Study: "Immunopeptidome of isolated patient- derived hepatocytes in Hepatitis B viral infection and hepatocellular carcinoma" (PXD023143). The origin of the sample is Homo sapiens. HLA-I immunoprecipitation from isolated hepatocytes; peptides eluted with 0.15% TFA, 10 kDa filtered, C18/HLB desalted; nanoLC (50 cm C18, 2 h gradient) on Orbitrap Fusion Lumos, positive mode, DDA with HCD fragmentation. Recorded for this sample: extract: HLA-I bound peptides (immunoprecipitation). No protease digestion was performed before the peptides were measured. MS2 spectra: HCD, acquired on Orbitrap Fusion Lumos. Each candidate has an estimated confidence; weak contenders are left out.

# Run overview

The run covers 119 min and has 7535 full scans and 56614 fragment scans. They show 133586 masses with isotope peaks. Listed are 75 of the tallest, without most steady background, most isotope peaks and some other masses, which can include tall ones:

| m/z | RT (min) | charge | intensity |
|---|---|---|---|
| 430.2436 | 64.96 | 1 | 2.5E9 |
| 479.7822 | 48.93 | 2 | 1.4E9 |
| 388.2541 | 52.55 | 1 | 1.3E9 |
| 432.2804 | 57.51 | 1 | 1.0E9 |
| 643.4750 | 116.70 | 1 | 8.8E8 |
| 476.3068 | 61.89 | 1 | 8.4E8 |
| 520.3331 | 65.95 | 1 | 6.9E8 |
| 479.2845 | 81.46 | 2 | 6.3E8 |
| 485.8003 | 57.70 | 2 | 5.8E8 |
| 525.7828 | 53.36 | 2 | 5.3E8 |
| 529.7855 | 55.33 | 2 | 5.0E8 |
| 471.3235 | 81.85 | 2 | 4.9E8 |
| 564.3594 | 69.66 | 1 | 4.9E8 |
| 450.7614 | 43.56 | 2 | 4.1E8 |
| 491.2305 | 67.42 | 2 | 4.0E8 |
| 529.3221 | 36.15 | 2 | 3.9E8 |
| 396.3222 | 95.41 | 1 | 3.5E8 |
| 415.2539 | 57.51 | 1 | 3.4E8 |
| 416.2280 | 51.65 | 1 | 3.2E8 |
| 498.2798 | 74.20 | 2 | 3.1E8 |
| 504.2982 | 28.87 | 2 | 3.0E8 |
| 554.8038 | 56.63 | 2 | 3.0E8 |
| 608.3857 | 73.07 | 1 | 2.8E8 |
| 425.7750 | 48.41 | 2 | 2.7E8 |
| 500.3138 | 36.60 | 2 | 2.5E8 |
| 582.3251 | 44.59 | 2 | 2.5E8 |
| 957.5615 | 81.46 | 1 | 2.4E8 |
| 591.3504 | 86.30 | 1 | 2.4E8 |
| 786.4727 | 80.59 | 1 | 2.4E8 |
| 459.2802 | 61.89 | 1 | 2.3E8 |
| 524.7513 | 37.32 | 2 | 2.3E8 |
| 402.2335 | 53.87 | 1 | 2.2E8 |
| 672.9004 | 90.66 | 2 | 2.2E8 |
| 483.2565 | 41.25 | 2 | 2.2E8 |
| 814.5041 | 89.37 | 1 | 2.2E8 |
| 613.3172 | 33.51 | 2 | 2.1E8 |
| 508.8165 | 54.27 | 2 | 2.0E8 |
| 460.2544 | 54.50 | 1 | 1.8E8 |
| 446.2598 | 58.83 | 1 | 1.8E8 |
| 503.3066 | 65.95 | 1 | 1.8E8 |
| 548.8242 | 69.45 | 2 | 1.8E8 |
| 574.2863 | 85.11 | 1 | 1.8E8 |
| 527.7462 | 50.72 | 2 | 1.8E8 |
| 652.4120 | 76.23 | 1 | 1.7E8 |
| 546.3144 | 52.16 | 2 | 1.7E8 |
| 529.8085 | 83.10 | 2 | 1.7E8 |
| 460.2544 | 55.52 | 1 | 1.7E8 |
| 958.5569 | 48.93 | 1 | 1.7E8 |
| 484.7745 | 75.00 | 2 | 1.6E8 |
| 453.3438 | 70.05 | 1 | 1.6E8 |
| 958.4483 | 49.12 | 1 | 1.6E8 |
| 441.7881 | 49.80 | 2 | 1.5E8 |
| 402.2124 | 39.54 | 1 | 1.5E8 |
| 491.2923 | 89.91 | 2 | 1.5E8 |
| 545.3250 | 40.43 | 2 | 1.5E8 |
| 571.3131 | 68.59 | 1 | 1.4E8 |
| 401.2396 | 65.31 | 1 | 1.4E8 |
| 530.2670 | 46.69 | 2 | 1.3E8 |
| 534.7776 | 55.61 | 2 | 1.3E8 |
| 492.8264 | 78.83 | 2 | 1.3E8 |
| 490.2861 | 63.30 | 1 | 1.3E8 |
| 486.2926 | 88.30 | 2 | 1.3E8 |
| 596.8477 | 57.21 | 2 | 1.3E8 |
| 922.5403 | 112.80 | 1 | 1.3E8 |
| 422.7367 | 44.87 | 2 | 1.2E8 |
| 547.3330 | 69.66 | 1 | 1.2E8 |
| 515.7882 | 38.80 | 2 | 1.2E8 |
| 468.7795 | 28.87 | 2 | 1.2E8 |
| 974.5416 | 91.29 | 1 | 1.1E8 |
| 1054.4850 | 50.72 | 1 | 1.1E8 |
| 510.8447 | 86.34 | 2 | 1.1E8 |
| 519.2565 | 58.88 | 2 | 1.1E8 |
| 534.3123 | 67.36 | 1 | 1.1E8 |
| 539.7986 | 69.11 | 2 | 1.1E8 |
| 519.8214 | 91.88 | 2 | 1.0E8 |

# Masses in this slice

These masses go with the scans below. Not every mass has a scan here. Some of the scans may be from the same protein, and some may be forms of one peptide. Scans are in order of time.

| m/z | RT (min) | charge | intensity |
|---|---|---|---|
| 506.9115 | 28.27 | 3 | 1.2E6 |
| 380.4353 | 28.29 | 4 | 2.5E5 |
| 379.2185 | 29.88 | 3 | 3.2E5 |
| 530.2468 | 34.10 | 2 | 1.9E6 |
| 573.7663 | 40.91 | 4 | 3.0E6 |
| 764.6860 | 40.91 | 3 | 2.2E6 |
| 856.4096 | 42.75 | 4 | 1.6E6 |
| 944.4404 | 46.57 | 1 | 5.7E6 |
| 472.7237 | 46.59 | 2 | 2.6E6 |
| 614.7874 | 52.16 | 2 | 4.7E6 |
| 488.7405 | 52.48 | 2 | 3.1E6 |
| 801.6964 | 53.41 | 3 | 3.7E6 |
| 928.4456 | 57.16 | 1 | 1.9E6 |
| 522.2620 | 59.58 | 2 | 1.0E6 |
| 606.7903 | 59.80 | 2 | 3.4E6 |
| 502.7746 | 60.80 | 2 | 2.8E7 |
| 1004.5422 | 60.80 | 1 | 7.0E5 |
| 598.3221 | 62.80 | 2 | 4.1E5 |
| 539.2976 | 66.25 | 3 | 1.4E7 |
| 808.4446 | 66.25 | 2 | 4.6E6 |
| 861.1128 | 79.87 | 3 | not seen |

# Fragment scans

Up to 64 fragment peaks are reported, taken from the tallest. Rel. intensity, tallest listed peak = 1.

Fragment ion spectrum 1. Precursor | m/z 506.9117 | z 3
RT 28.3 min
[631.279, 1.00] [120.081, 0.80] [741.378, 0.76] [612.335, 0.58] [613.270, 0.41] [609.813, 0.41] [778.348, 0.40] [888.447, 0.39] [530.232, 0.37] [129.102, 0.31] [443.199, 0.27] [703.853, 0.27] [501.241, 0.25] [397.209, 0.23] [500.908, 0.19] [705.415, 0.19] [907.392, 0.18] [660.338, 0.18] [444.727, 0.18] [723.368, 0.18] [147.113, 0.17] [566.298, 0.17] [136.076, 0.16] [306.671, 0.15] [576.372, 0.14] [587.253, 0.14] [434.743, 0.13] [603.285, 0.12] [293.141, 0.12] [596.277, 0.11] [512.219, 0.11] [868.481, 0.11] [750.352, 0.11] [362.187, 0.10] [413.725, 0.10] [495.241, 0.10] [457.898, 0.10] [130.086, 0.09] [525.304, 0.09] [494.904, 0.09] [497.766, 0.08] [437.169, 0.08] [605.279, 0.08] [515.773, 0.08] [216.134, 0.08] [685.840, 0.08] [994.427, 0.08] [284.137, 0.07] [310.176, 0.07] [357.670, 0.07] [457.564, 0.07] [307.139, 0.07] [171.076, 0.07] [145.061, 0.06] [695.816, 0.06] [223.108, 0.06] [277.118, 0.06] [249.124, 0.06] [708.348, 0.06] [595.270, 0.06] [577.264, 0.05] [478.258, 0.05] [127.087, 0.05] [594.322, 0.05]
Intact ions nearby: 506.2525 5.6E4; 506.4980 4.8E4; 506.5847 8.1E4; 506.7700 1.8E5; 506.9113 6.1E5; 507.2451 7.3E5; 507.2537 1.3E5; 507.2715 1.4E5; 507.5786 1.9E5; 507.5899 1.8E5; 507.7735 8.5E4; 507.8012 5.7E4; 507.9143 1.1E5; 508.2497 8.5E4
Sequence: NRGDSTFESKSYK (secure, 99%)
Identified fragments: imm F at 120.081; y1-H2O at 129.102; y1-NH3 at 130.086; imm Y at 136.076; y1 at 147.113; internal-SK at 216.134; internal-TF at 249.124; internal-FE at 277.118; y5²⁺ at 306.671; b6-H2O²⁺ at 307.139; y2 at 310.176; y6-H2O²⁺ at 362.187; y3 at 397.209; b4 at 443.199; y7²⁺ at 444.727; precursor-H2O³⁺ at 500.908; precursor-NH3³⁺ at 501.241; b5-H2O at 512.219; y4 at 525.304; b5 at 530.232; y5-H2O at 594.322; y10²⁺ at 596.277; a6 at 603.285; b11²⁺ at 605.279; y5 at 612.335; b6-H2O at 613.270; b6 at 631.279; y6-H2O at 723.368; y6 at 741.378; a7 at 750.352; b7 at 778.348; y7 at 888.447; b8 at 907.392; b9 at 994.427

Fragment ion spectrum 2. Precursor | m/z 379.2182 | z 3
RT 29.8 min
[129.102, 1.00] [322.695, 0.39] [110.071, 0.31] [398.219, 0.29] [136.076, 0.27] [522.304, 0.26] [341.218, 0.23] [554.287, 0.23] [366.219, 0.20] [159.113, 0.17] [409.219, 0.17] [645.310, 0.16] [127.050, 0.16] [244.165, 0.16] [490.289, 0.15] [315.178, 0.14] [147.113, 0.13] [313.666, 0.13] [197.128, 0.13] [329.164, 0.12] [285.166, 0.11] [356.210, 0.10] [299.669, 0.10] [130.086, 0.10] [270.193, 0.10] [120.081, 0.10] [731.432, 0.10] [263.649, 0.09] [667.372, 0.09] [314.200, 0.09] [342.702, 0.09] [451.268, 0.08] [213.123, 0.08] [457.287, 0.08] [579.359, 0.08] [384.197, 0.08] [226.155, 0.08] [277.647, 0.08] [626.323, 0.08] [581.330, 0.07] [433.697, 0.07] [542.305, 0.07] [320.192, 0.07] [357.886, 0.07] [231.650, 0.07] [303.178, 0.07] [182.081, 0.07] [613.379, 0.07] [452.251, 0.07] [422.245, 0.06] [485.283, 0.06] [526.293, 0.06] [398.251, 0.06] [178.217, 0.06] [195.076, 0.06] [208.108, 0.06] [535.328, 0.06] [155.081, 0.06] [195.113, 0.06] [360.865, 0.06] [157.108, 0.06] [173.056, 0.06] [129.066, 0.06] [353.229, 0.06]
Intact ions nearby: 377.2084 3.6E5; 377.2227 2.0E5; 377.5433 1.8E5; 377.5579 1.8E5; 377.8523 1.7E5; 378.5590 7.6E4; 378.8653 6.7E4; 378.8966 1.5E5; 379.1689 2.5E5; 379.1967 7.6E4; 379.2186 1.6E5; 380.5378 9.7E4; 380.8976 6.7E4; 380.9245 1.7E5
Sequence: RLM[Oxidation]HIQPPK (secure, 99%)
Identified fragments: imm H at 110.071; y1-H2O at 129.102; y1-NH3 at 130.086; y1 at 147.113; y2-H2O at 226.155; y2 at 244.165; b2 at 270.193; b4²⁺ at 277.647; y3 at 341.218; b3-CH4SO at 353.229; precursor-CH4SO³⁺ at 357.886; b6²⁺ at 398.219; y4-H2O at 451.268; y4-NH3 at 452.251; b4-CH4SO at 490.289; a4 at 526.293; b4 at 554.287; b5 at 667.372; b6-CH4SO at 731.432

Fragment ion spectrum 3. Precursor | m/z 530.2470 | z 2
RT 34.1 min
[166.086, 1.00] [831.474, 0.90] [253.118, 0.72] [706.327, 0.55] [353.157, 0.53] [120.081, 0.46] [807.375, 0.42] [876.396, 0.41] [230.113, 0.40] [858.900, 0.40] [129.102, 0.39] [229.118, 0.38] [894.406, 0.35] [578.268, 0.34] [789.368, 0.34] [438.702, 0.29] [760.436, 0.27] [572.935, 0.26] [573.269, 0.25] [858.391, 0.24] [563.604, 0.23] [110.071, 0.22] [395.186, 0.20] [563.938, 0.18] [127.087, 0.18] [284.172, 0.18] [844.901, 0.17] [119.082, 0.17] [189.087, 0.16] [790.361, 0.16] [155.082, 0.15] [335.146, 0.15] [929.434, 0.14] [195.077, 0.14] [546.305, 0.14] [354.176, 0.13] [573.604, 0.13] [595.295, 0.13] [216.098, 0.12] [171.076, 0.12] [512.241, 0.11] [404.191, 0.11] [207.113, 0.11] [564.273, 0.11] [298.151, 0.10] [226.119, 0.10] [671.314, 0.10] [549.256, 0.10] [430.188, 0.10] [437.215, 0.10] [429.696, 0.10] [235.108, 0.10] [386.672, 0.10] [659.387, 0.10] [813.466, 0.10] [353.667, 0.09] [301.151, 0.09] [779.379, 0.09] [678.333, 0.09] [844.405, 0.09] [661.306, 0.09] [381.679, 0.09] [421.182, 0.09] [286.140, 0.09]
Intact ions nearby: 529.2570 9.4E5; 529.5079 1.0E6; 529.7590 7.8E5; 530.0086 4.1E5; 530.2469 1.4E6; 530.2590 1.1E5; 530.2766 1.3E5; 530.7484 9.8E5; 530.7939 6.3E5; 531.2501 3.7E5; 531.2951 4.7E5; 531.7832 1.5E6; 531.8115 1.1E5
Sequence: SQHPQQTSF (secure, 99%)
Identified fragments: imm H at 110.071; imm F at 120.081; y1 at 166.086; internal-TS-H2O at 171.076; internal-TS at 189.087; b2 at 216.098; internal-PQ at 226.119; internal-QT at 230.113; y2-H2O at 235.108; y2 at 253.118; b3-H2O at 335.146; b3 at 353.157; b6²⁺ at 353.667; internal-PQQ at 354.176; b7-H2O²⁺ at 395.186; b7²⁺ at 404.191; b8-H2O²⁺ at 438.702; b5 at 578.268; a6 at 678.333; b6 at 706.327; a7 at 779.379; b7-H2O at 789.368; b7 at 807.375; b8-H2O at 876.396; b8 at 894.406

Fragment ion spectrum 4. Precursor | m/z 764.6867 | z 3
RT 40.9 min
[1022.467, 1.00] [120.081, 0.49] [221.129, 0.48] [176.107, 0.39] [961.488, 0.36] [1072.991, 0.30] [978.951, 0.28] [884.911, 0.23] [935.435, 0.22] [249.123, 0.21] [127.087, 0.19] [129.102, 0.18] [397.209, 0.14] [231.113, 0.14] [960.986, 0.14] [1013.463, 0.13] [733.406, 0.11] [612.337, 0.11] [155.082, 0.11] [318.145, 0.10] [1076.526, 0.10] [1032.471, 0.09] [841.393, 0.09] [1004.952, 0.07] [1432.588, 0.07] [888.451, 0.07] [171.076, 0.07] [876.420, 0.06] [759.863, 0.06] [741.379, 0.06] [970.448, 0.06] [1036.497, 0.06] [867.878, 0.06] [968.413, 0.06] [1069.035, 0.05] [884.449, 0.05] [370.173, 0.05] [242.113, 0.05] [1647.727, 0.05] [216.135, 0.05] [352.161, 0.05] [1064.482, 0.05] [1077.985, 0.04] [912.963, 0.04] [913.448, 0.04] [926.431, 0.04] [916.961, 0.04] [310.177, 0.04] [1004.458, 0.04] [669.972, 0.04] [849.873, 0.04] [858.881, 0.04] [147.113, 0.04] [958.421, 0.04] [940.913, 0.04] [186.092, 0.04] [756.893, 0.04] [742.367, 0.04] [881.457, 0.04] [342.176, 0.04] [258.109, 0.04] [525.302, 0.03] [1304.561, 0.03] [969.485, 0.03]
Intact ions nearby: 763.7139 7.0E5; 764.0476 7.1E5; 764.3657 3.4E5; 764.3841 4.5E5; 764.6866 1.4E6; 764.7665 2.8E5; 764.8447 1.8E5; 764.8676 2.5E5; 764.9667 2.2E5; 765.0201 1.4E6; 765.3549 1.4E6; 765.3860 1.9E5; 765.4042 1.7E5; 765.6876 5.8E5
Relative to scan 1, the neutral mass is about 773.33 Da heavier. The peaks in common include that scan's y1, y2, y3, y4, y5, y6 and y7.
Sequence: FTSSTSYNRGDSTFESKSYK (secure, 99%)
Identified fragments: imm F at 120.081; y1-H2O at 129.102; y1 at 147.113; internal-SK at 216.135; a2 at 221.129; b2-H2O at 231.113; b2 at 249.123; y2 at 310.177; b3-H2O at 318.145; y3 at 397.209; y4 at 525.302; y5 at 612.337; y6 at 741.379; y13²⁺ at 759.863; y14²⁺ at 841.393; y15²⁺ at 884.911; y7 at 888.451; y16-H2O²⁺ at 926.431; y16²⁺ at 935.435; y17²⁺ at 978.951; y18-H2O²⁺ at 1013.463; y18²⁺ at 1022.467; y19²⁺ at 1072.991; y9 at 1076.526

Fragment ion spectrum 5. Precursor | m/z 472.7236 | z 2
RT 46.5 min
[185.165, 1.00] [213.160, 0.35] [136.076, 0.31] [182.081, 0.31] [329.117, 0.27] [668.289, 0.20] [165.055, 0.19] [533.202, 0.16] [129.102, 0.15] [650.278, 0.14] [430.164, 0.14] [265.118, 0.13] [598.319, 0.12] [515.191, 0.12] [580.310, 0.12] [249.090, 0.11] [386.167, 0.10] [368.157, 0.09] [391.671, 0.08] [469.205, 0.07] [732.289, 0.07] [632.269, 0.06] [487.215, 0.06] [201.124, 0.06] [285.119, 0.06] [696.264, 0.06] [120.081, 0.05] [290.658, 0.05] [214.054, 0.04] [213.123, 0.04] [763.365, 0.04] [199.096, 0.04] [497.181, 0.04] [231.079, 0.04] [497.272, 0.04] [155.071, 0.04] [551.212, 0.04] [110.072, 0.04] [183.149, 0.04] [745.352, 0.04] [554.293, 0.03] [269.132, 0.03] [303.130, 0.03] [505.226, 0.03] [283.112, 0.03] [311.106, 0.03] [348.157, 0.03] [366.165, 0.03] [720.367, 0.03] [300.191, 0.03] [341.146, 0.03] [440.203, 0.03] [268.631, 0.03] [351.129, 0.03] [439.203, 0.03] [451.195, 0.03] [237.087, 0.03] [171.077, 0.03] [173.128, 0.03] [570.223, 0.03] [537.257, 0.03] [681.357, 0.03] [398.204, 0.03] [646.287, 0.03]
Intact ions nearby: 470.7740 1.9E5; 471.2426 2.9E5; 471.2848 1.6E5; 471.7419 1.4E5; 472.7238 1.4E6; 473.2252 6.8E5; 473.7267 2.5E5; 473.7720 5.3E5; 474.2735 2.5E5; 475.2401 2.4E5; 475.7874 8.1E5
Sequence: VLSGGTTM[Oxidation]Y (secure, 99%)
Identified fragments: imm Y at 136.076; internal-LS-CO at 173.128; y1 at 182.081; a2 at 185.165; internal-LS at 201.124; b2 at 213.160; internal-TM[Oxidation]-H2O at 231.079; internal-TM[Oxidation] at 249.090; y2-CH4SO at 265.118; b3 at 300.191; internal-SGGT at 303.130; y2-H2O at 311.106; y2 at 329.117; y3-CH4SO at 366.165; y3 at 430.164; b6-H2O at 497.272; y5-H2O at 570.223; b7-H2O at 598.319; y7-CH4SO at 668.289; y7 at 732.289; b8-H2O at 745.352; b8 at 763.365

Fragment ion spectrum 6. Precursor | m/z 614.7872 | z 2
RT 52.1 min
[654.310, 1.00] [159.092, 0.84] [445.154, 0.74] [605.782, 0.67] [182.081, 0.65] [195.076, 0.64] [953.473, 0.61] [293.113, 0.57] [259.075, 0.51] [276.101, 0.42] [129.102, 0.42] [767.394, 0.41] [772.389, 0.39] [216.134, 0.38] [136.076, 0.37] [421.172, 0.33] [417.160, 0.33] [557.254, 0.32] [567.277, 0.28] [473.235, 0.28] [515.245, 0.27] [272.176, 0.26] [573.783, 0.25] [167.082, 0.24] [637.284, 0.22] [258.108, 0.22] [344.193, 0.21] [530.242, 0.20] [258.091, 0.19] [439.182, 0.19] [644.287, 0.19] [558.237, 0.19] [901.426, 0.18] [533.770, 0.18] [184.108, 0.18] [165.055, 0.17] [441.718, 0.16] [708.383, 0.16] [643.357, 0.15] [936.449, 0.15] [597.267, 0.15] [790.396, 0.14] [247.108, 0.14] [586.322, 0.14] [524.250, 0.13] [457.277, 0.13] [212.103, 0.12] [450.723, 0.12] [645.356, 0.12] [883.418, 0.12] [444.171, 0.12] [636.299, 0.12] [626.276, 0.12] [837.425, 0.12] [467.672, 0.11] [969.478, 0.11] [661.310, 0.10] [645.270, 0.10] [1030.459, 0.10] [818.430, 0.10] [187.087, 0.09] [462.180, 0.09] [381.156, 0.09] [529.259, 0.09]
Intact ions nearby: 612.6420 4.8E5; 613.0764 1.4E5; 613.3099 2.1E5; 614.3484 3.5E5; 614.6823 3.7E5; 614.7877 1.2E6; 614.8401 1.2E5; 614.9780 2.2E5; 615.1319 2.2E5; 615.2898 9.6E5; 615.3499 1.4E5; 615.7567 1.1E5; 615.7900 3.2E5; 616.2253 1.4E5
Sequence: QM[Oxidation]WISKQEY (secure, 99%)
Identified fragments: imm Y at 136.076; imm W at 159.092; y1 at 182.081; b2-CH4SO at 212.103; internal-SK at 216.134; b2-H2O at 258.091; internal-QE at 258.108; b2-NH3 at 259.075; b2 at 276.101; y2-H2O at 293.113; internal-SKQ at 344.193; y3-H2O at 421.172; y3 at 439.182; b3-H2O at 444.171; b3-NH3 at 445.154; b7-H2O²⁺ at 450.723; internal-ISKQ at 457.277; b3 at 462.180; internal-SKQE at 473.235; b8-H2O²⁺ at 515.245; b8²⁺ at 524.250; b4-H2O at 557.254; b4-NH3 at 558.237; y4 at 567.277; precursor-H2O²⁺ at 605.782; y5-H2O at 636.299; y5-NH3 at 637.284; b5-H2O at 644.287; b5-NH3 at 645.270; y5 at 654.310; y6 at 767.394; b6 at 790.396; b7-NH3 at 901.426; y7-NH3 at 936.449; y7 at 953.473; b8-NH3 at 1030.459

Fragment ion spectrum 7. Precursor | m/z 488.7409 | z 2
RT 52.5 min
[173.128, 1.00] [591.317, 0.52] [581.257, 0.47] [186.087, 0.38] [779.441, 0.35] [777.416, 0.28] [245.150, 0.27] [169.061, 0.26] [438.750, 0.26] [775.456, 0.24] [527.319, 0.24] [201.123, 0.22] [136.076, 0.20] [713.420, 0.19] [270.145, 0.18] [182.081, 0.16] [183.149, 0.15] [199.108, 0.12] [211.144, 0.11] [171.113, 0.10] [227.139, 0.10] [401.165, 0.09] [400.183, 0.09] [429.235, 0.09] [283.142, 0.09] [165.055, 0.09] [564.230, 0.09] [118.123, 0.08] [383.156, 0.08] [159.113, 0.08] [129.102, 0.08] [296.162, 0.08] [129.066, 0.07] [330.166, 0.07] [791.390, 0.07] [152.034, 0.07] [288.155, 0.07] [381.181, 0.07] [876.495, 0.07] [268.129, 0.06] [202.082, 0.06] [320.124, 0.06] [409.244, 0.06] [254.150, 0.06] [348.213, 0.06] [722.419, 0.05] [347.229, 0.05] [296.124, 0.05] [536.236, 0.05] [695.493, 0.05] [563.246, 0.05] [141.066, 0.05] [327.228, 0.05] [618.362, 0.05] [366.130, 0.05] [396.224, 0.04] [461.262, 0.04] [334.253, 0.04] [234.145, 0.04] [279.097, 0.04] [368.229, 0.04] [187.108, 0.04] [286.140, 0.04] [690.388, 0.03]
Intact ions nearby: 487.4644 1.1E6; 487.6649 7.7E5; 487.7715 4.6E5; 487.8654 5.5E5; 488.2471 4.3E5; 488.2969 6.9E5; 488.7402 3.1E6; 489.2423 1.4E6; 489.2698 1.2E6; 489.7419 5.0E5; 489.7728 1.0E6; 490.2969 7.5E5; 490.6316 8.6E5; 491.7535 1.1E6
Sequence: GQPLPTSNY (secure, 99%)
Identified fragments: imm Y at 136.076; b2-NH3 at 169.061; y1 at 182.081; b2 at 186.087; internal-PTS-H2O at 268.129; y2-NH3 at 279.097; b3 at 283.142; internal-PTS at 286.140; y2 at 296.124; y3-NH3 at 366.130; a4 at 368.229; y3 at 383.156; b4 at 396.224; internal-PTSN at 400.183; internal-PLPT at 409.244; y5-H2O at 563.246; y5-NH3 at 564.230; y5 at 581.257; y7 at 791.390

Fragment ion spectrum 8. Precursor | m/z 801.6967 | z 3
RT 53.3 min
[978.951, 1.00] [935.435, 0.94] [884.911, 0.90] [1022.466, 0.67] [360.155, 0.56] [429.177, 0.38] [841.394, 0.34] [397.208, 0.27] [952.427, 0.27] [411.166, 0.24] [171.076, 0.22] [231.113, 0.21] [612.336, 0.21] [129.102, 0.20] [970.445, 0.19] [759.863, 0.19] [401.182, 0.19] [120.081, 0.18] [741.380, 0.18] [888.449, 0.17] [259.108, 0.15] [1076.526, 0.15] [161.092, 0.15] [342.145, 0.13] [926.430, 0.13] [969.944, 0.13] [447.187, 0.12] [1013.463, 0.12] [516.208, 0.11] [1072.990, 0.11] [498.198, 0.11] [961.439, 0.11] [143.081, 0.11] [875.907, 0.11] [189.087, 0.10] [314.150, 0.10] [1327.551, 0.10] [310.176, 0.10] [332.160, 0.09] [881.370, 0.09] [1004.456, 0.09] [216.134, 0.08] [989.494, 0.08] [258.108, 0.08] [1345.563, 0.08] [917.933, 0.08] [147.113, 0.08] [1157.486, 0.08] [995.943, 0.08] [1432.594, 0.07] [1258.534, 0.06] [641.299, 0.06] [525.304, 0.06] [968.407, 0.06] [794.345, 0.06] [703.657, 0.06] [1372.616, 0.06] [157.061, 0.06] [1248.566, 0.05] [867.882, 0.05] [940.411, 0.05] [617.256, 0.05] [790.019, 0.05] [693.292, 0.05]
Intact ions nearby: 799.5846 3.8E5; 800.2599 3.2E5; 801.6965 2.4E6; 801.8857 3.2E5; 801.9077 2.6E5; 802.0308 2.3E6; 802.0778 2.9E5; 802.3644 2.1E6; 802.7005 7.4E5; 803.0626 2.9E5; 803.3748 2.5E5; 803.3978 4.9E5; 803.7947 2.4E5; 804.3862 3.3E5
Relative to scan 4, this peptide measures about 111.03 Da heavier. Recurring here: scan 4's y9, y13²⁺, y14²⁺, y15²⁺, y16²⁺, y17²⁺, y18²⁺ and y19²⁺. Moved by the same mass: that scan's b2 to 360.155 (b3 here).
Sequence: [Gln->pyro-Glu]-QFTSSTSYNRGDSTFESKSYK (secure, 99%)
Identified fragments: imm F at 120.081; y1-H2O at 129.102; y1 at 147.113; internal-TS-CO at 161.092; internal-TS-H2O at 171.076; internal-TS at 189.087; internal-SK at 216.134; a2 at 231.113; b2 at 259.108; y2 at 310.176; a3 at 332.160; b3-H2O at 342.145; b3 at 360.155; y3 at 397.208; b4-H2O at 429.177; b4 at 447.187; b5-H2O at 516.208; y4 at 525.304; y5 at 612.336; b6-H2O at 617.256; y6 at 741.380; y13²⁺ at 759.863; y14²⁺ at 841.394; y15-H2O²⁺ at 875.907; y15²⁺ at 884.911; y7 at 888.449; y16-H2O²⁺ at 926.430; y16²⁺ at 935.435; y17-H2O²⁺ at 969.944; y17-NH3²⁺ at 970.445; y17²⁺ at 978.951; y8 at 989.494; y18-H2O²⁺ at 1013.463; y18²⁺ at 1022.466; y19²⁺ at 1072.990; y9 at 1076.526; y11 at 1248.566; b12 at 1327.551

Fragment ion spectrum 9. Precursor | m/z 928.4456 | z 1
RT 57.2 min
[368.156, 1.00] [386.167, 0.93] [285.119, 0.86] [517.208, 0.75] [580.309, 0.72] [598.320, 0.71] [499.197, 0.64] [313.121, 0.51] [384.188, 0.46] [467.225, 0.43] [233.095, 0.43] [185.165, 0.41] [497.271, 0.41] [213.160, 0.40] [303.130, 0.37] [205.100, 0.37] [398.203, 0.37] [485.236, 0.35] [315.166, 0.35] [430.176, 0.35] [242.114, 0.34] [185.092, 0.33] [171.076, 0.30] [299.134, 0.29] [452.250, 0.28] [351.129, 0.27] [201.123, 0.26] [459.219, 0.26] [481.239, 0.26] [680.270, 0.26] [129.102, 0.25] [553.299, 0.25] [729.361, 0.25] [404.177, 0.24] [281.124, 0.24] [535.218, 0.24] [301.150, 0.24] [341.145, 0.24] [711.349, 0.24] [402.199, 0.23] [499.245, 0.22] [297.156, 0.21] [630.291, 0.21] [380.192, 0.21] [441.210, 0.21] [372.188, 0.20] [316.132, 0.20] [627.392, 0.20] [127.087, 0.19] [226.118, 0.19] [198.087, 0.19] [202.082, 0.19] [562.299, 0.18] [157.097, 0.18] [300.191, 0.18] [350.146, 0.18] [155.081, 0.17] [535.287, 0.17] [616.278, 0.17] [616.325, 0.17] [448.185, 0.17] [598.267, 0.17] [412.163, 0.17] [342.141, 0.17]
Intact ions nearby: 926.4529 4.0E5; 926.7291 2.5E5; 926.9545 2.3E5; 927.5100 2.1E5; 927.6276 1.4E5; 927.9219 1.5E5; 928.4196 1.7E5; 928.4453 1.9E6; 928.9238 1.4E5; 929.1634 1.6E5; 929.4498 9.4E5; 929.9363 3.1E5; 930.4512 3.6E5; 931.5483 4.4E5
Against scan 5, this peptide measures about 15.99 Da lighter. Recurring here: that scan's b2 and b3. Shifted by that mass: that scan's y2 to 313.121.
Sequence: VLSGGTTMY (probable, 90%)
Identified fragments: a2 at 185.165; b2 at 213.160; b3 at 300.191; y2 at 313.121; b6-H2O at 497.271; b7-H2O at 598.320; b7 at 616.325; b8-H2O at 729.361

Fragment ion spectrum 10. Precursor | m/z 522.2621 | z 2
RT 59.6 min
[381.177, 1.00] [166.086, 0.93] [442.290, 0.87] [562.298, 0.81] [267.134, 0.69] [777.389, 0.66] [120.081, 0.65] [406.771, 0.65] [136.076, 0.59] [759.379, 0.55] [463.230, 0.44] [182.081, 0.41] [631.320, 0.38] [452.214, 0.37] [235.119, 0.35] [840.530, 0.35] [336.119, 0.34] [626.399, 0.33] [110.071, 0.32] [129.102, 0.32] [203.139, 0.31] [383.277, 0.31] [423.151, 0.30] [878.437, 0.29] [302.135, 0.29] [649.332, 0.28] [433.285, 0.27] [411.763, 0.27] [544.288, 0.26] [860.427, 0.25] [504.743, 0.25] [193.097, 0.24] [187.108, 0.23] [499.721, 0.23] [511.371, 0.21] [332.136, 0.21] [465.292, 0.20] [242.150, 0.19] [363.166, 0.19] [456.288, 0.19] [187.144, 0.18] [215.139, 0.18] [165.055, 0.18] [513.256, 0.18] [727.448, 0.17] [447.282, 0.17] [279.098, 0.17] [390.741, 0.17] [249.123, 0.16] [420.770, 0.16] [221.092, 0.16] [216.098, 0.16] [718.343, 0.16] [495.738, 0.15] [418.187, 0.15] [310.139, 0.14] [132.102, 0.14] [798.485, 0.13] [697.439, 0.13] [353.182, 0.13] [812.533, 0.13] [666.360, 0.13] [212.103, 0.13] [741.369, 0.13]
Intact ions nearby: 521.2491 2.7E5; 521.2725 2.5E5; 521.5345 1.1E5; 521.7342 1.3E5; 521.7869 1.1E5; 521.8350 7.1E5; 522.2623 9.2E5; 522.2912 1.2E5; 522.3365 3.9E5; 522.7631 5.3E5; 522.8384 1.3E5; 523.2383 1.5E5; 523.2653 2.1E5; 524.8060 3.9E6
Sequence: HPDLVSQTF (secure, 99%)
Identified fragments: imm H at 110.071; imm F at 120.081; y1 at 166.086; b2 at 235.119; y2-H2O at 249.123; y2 at 267.134; b3-H2O at 332.136; b4 at 463.230; precursor-H2O²⁺ at 513.256; b5-H2O at 544.288; b5 at 562.298; b6-H2O at 631.320; b6 at 649.332; b7-H2O at 759.379; b7 at 777.389; b8-H2O at 860.427; b8 at 878.437

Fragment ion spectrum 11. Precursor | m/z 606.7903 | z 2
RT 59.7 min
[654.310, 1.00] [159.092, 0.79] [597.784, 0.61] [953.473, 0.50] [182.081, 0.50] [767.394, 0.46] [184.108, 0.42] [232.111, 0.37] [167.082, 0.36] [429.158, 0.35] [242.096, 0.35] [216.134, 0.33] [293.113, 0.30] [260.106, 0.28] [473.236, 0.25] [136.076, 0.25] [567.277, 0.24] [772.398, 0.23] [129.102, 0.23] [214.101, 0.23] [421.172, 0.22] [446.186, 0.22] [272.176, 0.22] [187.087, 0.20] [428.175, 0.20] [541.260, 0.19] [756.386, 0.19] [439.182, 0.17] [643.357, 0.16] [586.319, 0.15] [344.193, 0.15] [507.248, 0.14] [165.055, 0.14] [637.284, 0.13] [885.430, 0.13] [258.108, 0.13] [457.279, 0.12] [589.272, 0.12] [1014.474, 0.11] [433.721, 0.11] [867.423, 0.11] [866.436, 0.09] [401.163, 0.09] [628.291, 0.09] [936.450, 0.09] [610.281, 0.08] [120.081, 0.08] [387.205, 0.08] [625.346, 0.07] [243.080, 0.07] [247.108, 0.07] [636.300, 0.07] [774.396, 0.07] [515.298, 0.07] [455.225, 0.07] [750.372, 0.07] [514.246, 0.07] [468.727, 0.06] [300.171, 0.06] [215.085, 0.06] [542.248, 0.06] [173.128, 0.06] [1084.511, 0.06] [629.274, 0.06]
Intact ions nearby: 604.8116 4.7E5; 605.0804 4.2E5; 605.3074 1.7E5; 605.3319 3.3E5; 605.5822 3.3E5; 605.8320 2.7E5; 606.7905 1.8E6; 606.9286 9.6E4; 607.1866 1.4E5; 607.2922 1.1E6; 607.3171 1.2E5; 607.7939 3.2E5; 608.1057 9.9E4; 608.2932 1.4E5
Against scan 6, the neutral mass is about 15.99 Da lighter. Recurring here: that scan's y1, y3, y4, y5, y6 and y7. Moved by the same mass: that scan's b2 to 260.106, b3 to 446.186, b6 to 774.396.
Sequence: QMWISKQEY (secure, 99%)
Identified fragments: imm Y at 136.076; imm W at 159.092; y1 at 182.081; internal-SK at 216.134; a2 at 232.111; b2-H2O at 242.096; b2-NH3 at 243.080; internal-QE at 258.108; b2 at 260.106; internal-WI-CO at 272.176; y2-H2O at 293.113; internal-WI at 300.171; internal-SKQ at 344.193; internal-WIS at 387.205; y3-H2O at 421.172; b3-H2O at 428.175; b3-NH3 at 429.158; y3 at 439.182; b3 at 446.186; internal-ISKQ at 457.279; y7-NH3²⁺ at 468.727; internal-SKQE at 473.236; b8-H2O²⁺ at 507.248; internal-WISK at 515.298; b4-H2O at 541.260; b4-NH3 at 542.248; y4 at 567.277; precursor-H2O²⁺ at 597.784; b5-H2O at 628.291; b5-NH3 at 629.274; y5-H2O at 636.300; y5-NH3 at 637.284; y5 at 654.310; y6-NH3 at 750.372; b6-H2O at 756.386; y6 at 767.394; b6 at 774.396; b7-NH3 at 885.430; y7-NH3 at 936.450; y7 at 953.473; b8-NH3 at 1014.474; y8 at 1084.511

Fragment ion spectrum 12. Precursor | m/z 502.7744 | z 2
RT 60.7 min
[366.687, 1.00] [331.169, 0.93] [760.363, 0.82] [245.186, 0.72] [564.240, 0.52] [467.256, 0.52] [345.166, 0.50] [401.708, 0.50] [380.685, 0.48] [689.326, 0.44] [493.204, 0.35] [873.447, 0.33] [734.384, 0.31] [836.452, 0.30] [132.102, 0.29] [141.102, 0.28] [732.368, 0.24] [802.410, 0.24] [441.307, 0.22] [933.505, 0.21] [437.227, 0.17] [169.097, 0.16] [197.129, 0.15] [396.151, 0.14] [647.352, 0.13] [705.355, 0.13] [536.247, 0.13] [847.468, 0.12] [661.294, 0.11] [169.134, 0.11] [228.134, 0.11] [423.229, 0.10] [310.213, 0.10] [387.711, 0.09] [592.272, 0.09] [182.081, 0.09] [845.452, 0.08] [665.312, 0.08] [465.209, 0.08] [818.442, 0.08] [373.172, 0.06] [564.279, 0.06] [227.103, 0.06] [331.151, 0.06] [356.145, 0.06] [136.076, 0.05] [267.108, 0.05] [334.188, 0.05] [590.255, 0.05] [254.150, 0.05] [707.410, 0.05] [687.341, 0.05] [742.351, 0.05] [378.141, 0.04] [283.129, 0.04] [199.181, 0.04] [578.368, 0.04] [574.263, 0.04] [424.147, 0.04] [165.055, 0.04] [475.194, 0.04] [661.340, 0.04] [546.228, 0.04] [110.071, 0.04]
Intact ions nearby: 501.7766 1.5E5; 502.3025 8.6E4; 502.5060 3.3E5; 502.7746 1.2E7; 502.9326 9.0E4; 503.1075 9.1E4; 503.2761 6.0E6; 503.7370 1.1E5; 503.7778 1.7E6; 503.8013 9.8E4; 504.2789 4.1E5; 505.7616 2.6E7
Sequence: APEEHPVLL (secure, 99%)
Identified fragments: imm H at 110.071; y1 at 132.102; a2 at 141.102; b2 at 169.097; internal-PV-CO at 169.134; internal-PV at 197.129; internal-PE at 227.103; y2 at 245.186; internal-EH at 267.108; internal-PVL at 310.213; b6²⁺ at 331.151; internal-HPV at 334.188; internal-PEE at 356.145; internal-EEH-H2O at 378.141; b7²⁺ at 380.685; internal-EEH at 396.151; b8²⁺ at 437.227; y4 at 441.307; y8²⁺ at 467.256; internal-PEEH at 493.204; a5 at 536.247; b5-H2O at 546.228; b5 at 564.240; y5 at 578.368; internal-PEEHP at 590.255; b6 at 661.294; internal-PEEHPV at 689.326; y6 at 707.410; a7 at 732.368; b7-H2O at 742.351; b7 at 760.363; y7-H2O at 818.442; y7 at 836.452; a8 at 845.452; b8 at 873.447; y8 at 933.505

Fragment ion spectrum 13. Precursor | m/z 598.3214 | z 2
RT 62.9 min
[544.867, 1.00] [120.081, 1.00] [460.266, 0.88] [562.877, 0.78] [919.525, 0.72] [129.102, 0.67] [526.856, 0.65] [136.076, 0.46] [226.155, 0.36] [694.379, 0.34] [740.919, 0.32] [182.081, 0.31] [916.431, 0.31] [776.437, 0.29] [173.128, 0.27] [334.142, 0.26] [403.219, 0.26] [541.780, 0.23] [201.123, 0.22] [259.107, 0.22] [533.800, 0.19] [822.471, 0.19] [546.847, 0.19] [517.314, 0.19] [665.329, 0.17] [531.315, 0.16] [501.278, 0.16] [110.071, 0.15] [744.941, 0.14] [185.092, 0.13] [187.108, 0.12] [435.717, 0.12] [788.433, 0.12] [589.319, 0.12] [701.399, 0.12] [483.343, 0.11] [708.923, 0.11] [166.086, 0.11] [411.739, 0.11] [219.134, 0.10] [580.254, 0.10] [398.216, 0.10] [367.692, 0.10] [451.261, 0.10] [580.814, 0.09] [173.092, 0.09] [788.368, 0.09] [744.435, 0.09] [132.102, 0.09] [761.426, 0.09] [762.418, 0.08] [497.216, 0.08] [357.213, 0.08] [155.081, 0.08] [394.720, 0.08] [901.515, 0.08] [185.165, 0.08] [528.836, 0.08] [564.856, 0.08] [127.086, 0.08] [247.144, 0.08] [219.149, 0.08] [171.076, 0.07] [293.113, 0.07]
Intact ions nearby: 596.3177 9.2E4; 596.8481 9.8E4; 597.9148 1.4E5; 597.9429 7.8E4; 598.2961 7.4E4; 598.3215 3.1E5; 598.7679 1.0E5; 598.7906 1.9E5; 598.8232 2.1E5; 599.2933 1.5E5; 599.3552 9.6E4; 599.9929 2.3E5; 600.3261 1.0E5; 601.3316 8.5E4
Sequence: [Acetyl]-SFPKYKPSSL (secure, 99%)
Identified fragments: imm F at 120.081; y1 at 132.102; imm Y at 136.076; y2-H2O at 201.123; y2 at 219.134; b2-H2O at 259.107; y4 at 403.219; y7²⁺ at 411.739; y8-H2O²⁺ at 451.261; y8²⁺ at 460.266; internal-PKYK at 517.314; y5 at 531.315; y9²⁺ at 533.800; precursor-H2O²⁺ at 589.319; b5 at 665.329; y6 at 694.379; internal-PKYKPS at 701.399; y7 at 822.471; y8-H2O at 901.515; y8 at 919.525

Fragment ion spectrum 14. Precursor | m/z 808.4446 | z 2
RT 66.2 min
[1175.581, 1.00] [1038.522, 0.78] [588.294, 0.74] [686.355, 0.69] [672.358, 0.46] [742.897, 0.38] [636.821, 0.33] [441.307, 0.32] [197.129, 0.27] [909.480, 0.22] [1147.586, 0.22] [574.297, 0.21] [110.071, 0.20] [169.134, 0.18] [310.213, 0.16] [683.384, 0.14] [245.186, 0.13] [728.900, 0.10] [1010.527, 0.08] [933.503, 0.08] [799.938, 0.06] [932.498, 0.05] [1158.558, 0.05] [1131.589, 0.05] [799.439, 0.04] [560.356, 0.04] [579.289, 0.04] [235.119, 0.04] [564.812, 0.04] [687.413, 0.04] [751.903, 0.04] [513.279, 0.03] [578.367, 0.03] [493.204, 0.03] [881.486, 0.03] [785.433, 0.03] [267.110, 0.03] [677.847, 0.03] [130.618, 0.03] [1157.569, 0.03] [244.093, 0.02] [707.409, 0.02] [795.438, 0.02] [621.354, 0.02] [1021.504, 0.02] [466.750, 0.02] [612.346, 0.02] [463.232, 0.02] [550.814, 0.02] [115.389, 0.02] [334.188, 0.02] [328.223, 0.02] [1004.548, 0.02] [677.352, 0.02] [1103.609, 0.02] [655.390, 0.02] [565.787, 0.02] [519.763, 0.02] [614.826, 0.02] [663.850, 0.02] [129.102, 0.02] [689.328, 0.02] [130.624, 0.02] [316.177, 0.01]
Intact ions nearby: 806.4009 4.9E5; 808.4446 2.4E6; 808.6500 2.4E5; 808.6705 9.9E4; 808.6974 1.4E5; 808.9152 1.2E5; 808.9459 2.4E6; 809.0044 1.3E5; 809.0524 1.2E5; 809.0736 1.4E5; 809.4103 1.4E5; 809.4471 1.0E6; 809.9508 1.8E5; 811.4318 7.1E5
Compared with scan 12, this peptide measures about 611.34 Da heavier. Shared peaks include that scan's y2, y4, y5, y6 and y8. Moved by the same mass, divided by the ion's charge: that scan's b5 to 1175.581 (b10 here), b6²⁺ to 636.821 (b11²⁺ here), b7²⁺ to 686.355 (b12²⁺ here), b8²⁺ to 742.897 (b13²⁺ here).
Sequence: NELRVAPEEHPVLL (secure, 99%)
Identified fragments: imm H at 110.071; internal-PV-CO at 169.134; internal-PV at 197.129; internal-HP at 235.119; b2 at 244.093; y2 at 245.186; internal-EH at 267.110; internal-PVL at 310.213; internal-HPV at 334.188; y4 at 441.307; internal-EHPV at 463.232; internal-PEEH at 493.204; b4 at 513.279; b9²⁺ at 519.763; y5 at 578.367; b10-H2O²⁺ at 579.289; b10²⁺ at 588.294; b5 at 612.346; y11-H2O²⁺ at 621.354; b11²⁺ at 636.821; a6 at 655.390; b12-H2O²⁺ at 677.352; b12-NH3²⁺ at 677.847; b6 at 683.384; b12²⁺ at 686.355; internal-PEEHPV at 689.328; y6 at 707.409; b13²⁺ at 742.897; precursor-H2O²⁺ at 799.439; precursor-NH3²⁺ at 799.938; a8 at 881.486; b8 at 909.480; y8 at 933.503; y9 at 1004.548; a9 at 1010.527; b9-NH3 at 1021.504; b9 at 1038.522; y10 at 1103.609; a10 at 1147.586; b10-H2O at 1157.569; b10-NH3 at 1158.558; b10 at 1175.581

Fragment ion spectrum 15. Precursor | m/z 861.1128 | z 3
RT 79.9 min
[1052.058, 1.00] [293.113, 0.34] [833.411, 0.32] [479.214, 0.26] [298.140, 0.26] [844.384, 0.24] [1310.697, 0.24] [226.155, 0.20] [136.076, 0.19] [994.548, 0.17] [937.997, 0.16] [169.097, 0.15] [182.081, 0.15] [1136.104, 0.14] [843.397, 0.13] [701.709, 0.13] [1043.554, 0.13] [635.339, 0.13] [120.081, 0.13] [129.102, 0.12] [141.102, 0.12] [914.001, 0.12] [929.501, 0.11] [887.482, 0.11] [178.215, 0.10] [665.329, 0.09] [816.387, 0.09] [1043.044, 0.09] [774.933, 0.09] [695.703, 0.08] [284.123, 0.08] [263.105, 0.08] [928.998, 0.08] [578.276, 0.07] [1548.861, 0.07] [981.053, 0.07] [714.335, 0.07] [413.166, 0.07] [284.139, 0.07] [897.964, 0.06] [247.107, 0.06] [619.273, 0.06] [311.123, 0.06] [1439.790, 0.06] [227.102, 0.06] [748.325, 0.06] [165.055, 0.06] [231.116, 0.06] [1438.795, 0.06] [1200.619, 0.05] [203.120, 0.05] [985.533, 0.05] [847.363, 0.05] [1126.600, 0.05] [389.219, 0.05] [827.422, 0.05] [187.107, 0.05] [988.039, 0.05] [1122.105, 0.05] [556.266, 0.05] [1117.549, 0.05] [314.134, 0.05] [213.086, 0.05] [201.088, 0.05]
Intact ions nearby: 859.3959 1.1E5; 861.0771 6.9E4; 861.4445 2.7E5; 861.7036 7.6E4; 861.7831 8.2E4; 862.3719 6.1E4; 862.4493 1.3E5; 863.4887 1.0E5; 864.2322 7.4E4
Sequence: [Acetyl]-SFPKYKPSSLRTLPETLDPAEY (probable, 90%)
Identified fragments: imm F at 120.081; imm Y at 136.076; internal-PA-CO at 141.102; internal-PA at 169.097; y1 at 182.081; internal-AE at 201.088; internal-DP at 213.086; internal-PK at 226.155; internal-PE at 227.102; internal-DPA at 284.123; y2-H2O at 293.113; internal-PAE at 298.140; y2 at 311.123; internal-PKY at 389.219; internal-DPAE at 413.166; y4 at 479.214; b5 at 665.329; b15²⁺ at 887.482; b16-H2O²⁺ at 928.998; b16-H2O²⁺ M+1 at 929.501; b16²⁺ at 937.997; b17-H2O²⁺ at 985.533; b17²⁺ at 994.548; b18-H2O²⁺ at 1043.044; b18-NH3²⁺ at 1043.554; b18²⁺ at 1052.058; b20²⁺ at 1136.104; b21²⁺ at 1200.619

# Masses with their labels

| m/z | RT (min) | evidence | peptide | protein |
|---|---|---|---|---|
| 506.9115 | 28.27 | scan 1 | NRGDSTFESKSYK | FGA |
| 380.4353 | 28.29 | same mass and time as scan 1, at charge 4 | NRGDSTFESKSYK | FGA |
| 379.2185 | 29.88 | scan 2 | RLM[Oxidation]HIQPPK | MED19 |
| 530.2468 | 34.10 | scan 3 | SQHPQQTSF | R3HDM2 |
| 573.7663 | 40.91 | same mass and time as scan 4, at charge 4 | FTSSTSYNRGDSTFESKSYK | FGA |
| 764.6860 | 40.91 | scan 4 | FTSSTSYNRGDSTFESKSYK | FGA |
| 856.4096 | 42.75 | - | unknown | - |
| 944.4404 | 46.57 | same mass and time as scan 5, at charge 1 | VLSGGTTM[Oxidation]Y | ACTB (or a close relative) |
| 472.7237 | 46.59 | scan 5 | VLSGGTTM[Oxidation]Y | ACTB (or a close relative) |
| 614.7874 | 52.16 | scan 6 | QM[Oxidation]WISKQEY | ACTB (or a close relative) |
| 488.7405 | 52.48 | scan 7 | GQPLPTSNY | R3HDM2 |
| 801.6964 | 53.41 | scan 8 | [Gln->pyro-Glu]-QFTSSTSYNRGDSTFESKSYK | FGA |
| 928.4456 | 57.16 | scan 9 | VLSGGTTMY | ACTB (or a close relative) |
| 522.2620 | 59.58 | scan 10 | HPDLVSQTF | RASIP1 |
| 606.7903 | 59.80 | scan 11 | QMWISKQEY | ACTB (or a close relative) |
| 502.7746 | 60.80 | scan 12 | APEEHPVLL | ACTB (or a close relative) |
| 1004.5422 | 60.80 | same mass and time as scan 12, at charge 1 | APEEHPVLL | ACTB (or a close relative) |
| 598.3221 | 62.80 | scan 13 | [Acetyl]-SFPKYKPSSL | NDUFB4 |
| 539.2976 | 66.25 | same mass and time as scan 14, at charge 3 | NELRVAPEEHPVLL | ACTB (or a close relative) |
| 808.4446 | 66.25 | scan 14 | NELRVAPEEHPVLL | ACTB (or a close relative) |
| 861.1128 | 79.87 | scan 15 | [Acetyl]-SFPKYKPSSLRTLPETLDPAEY | NDUFB4 |

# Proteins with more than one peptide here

- Scans 1, 4 and 8: 3 peptides of Fibrinogen alpha chain (FGA, P02671). These scans cover residues 582-602 of its 866 residues.
- Scans 3 and 7: 2 peptides of R3H domain-containing protein 2 (R3HDM2, Q9Y2K5). These scans cover residues 469-477 and 483-491 of its 976 residues.
- Scans 5, 6, 9, 11, 12 and 14: 4 peptides of Actin, cytoplasmic 1 (ACTB, P60709). These scans cover residues 92-105, 298-306 and 354-362 of its 375 residues. Each could also come from a close relative.
- Scans 13 and 15: 2 peptides of NADH dehydrogenase [ubiquinone] 1 beta subcomplex subunit 4 (NDUFB4, O95168). These scans cover residues 2-23 of its 129 residues.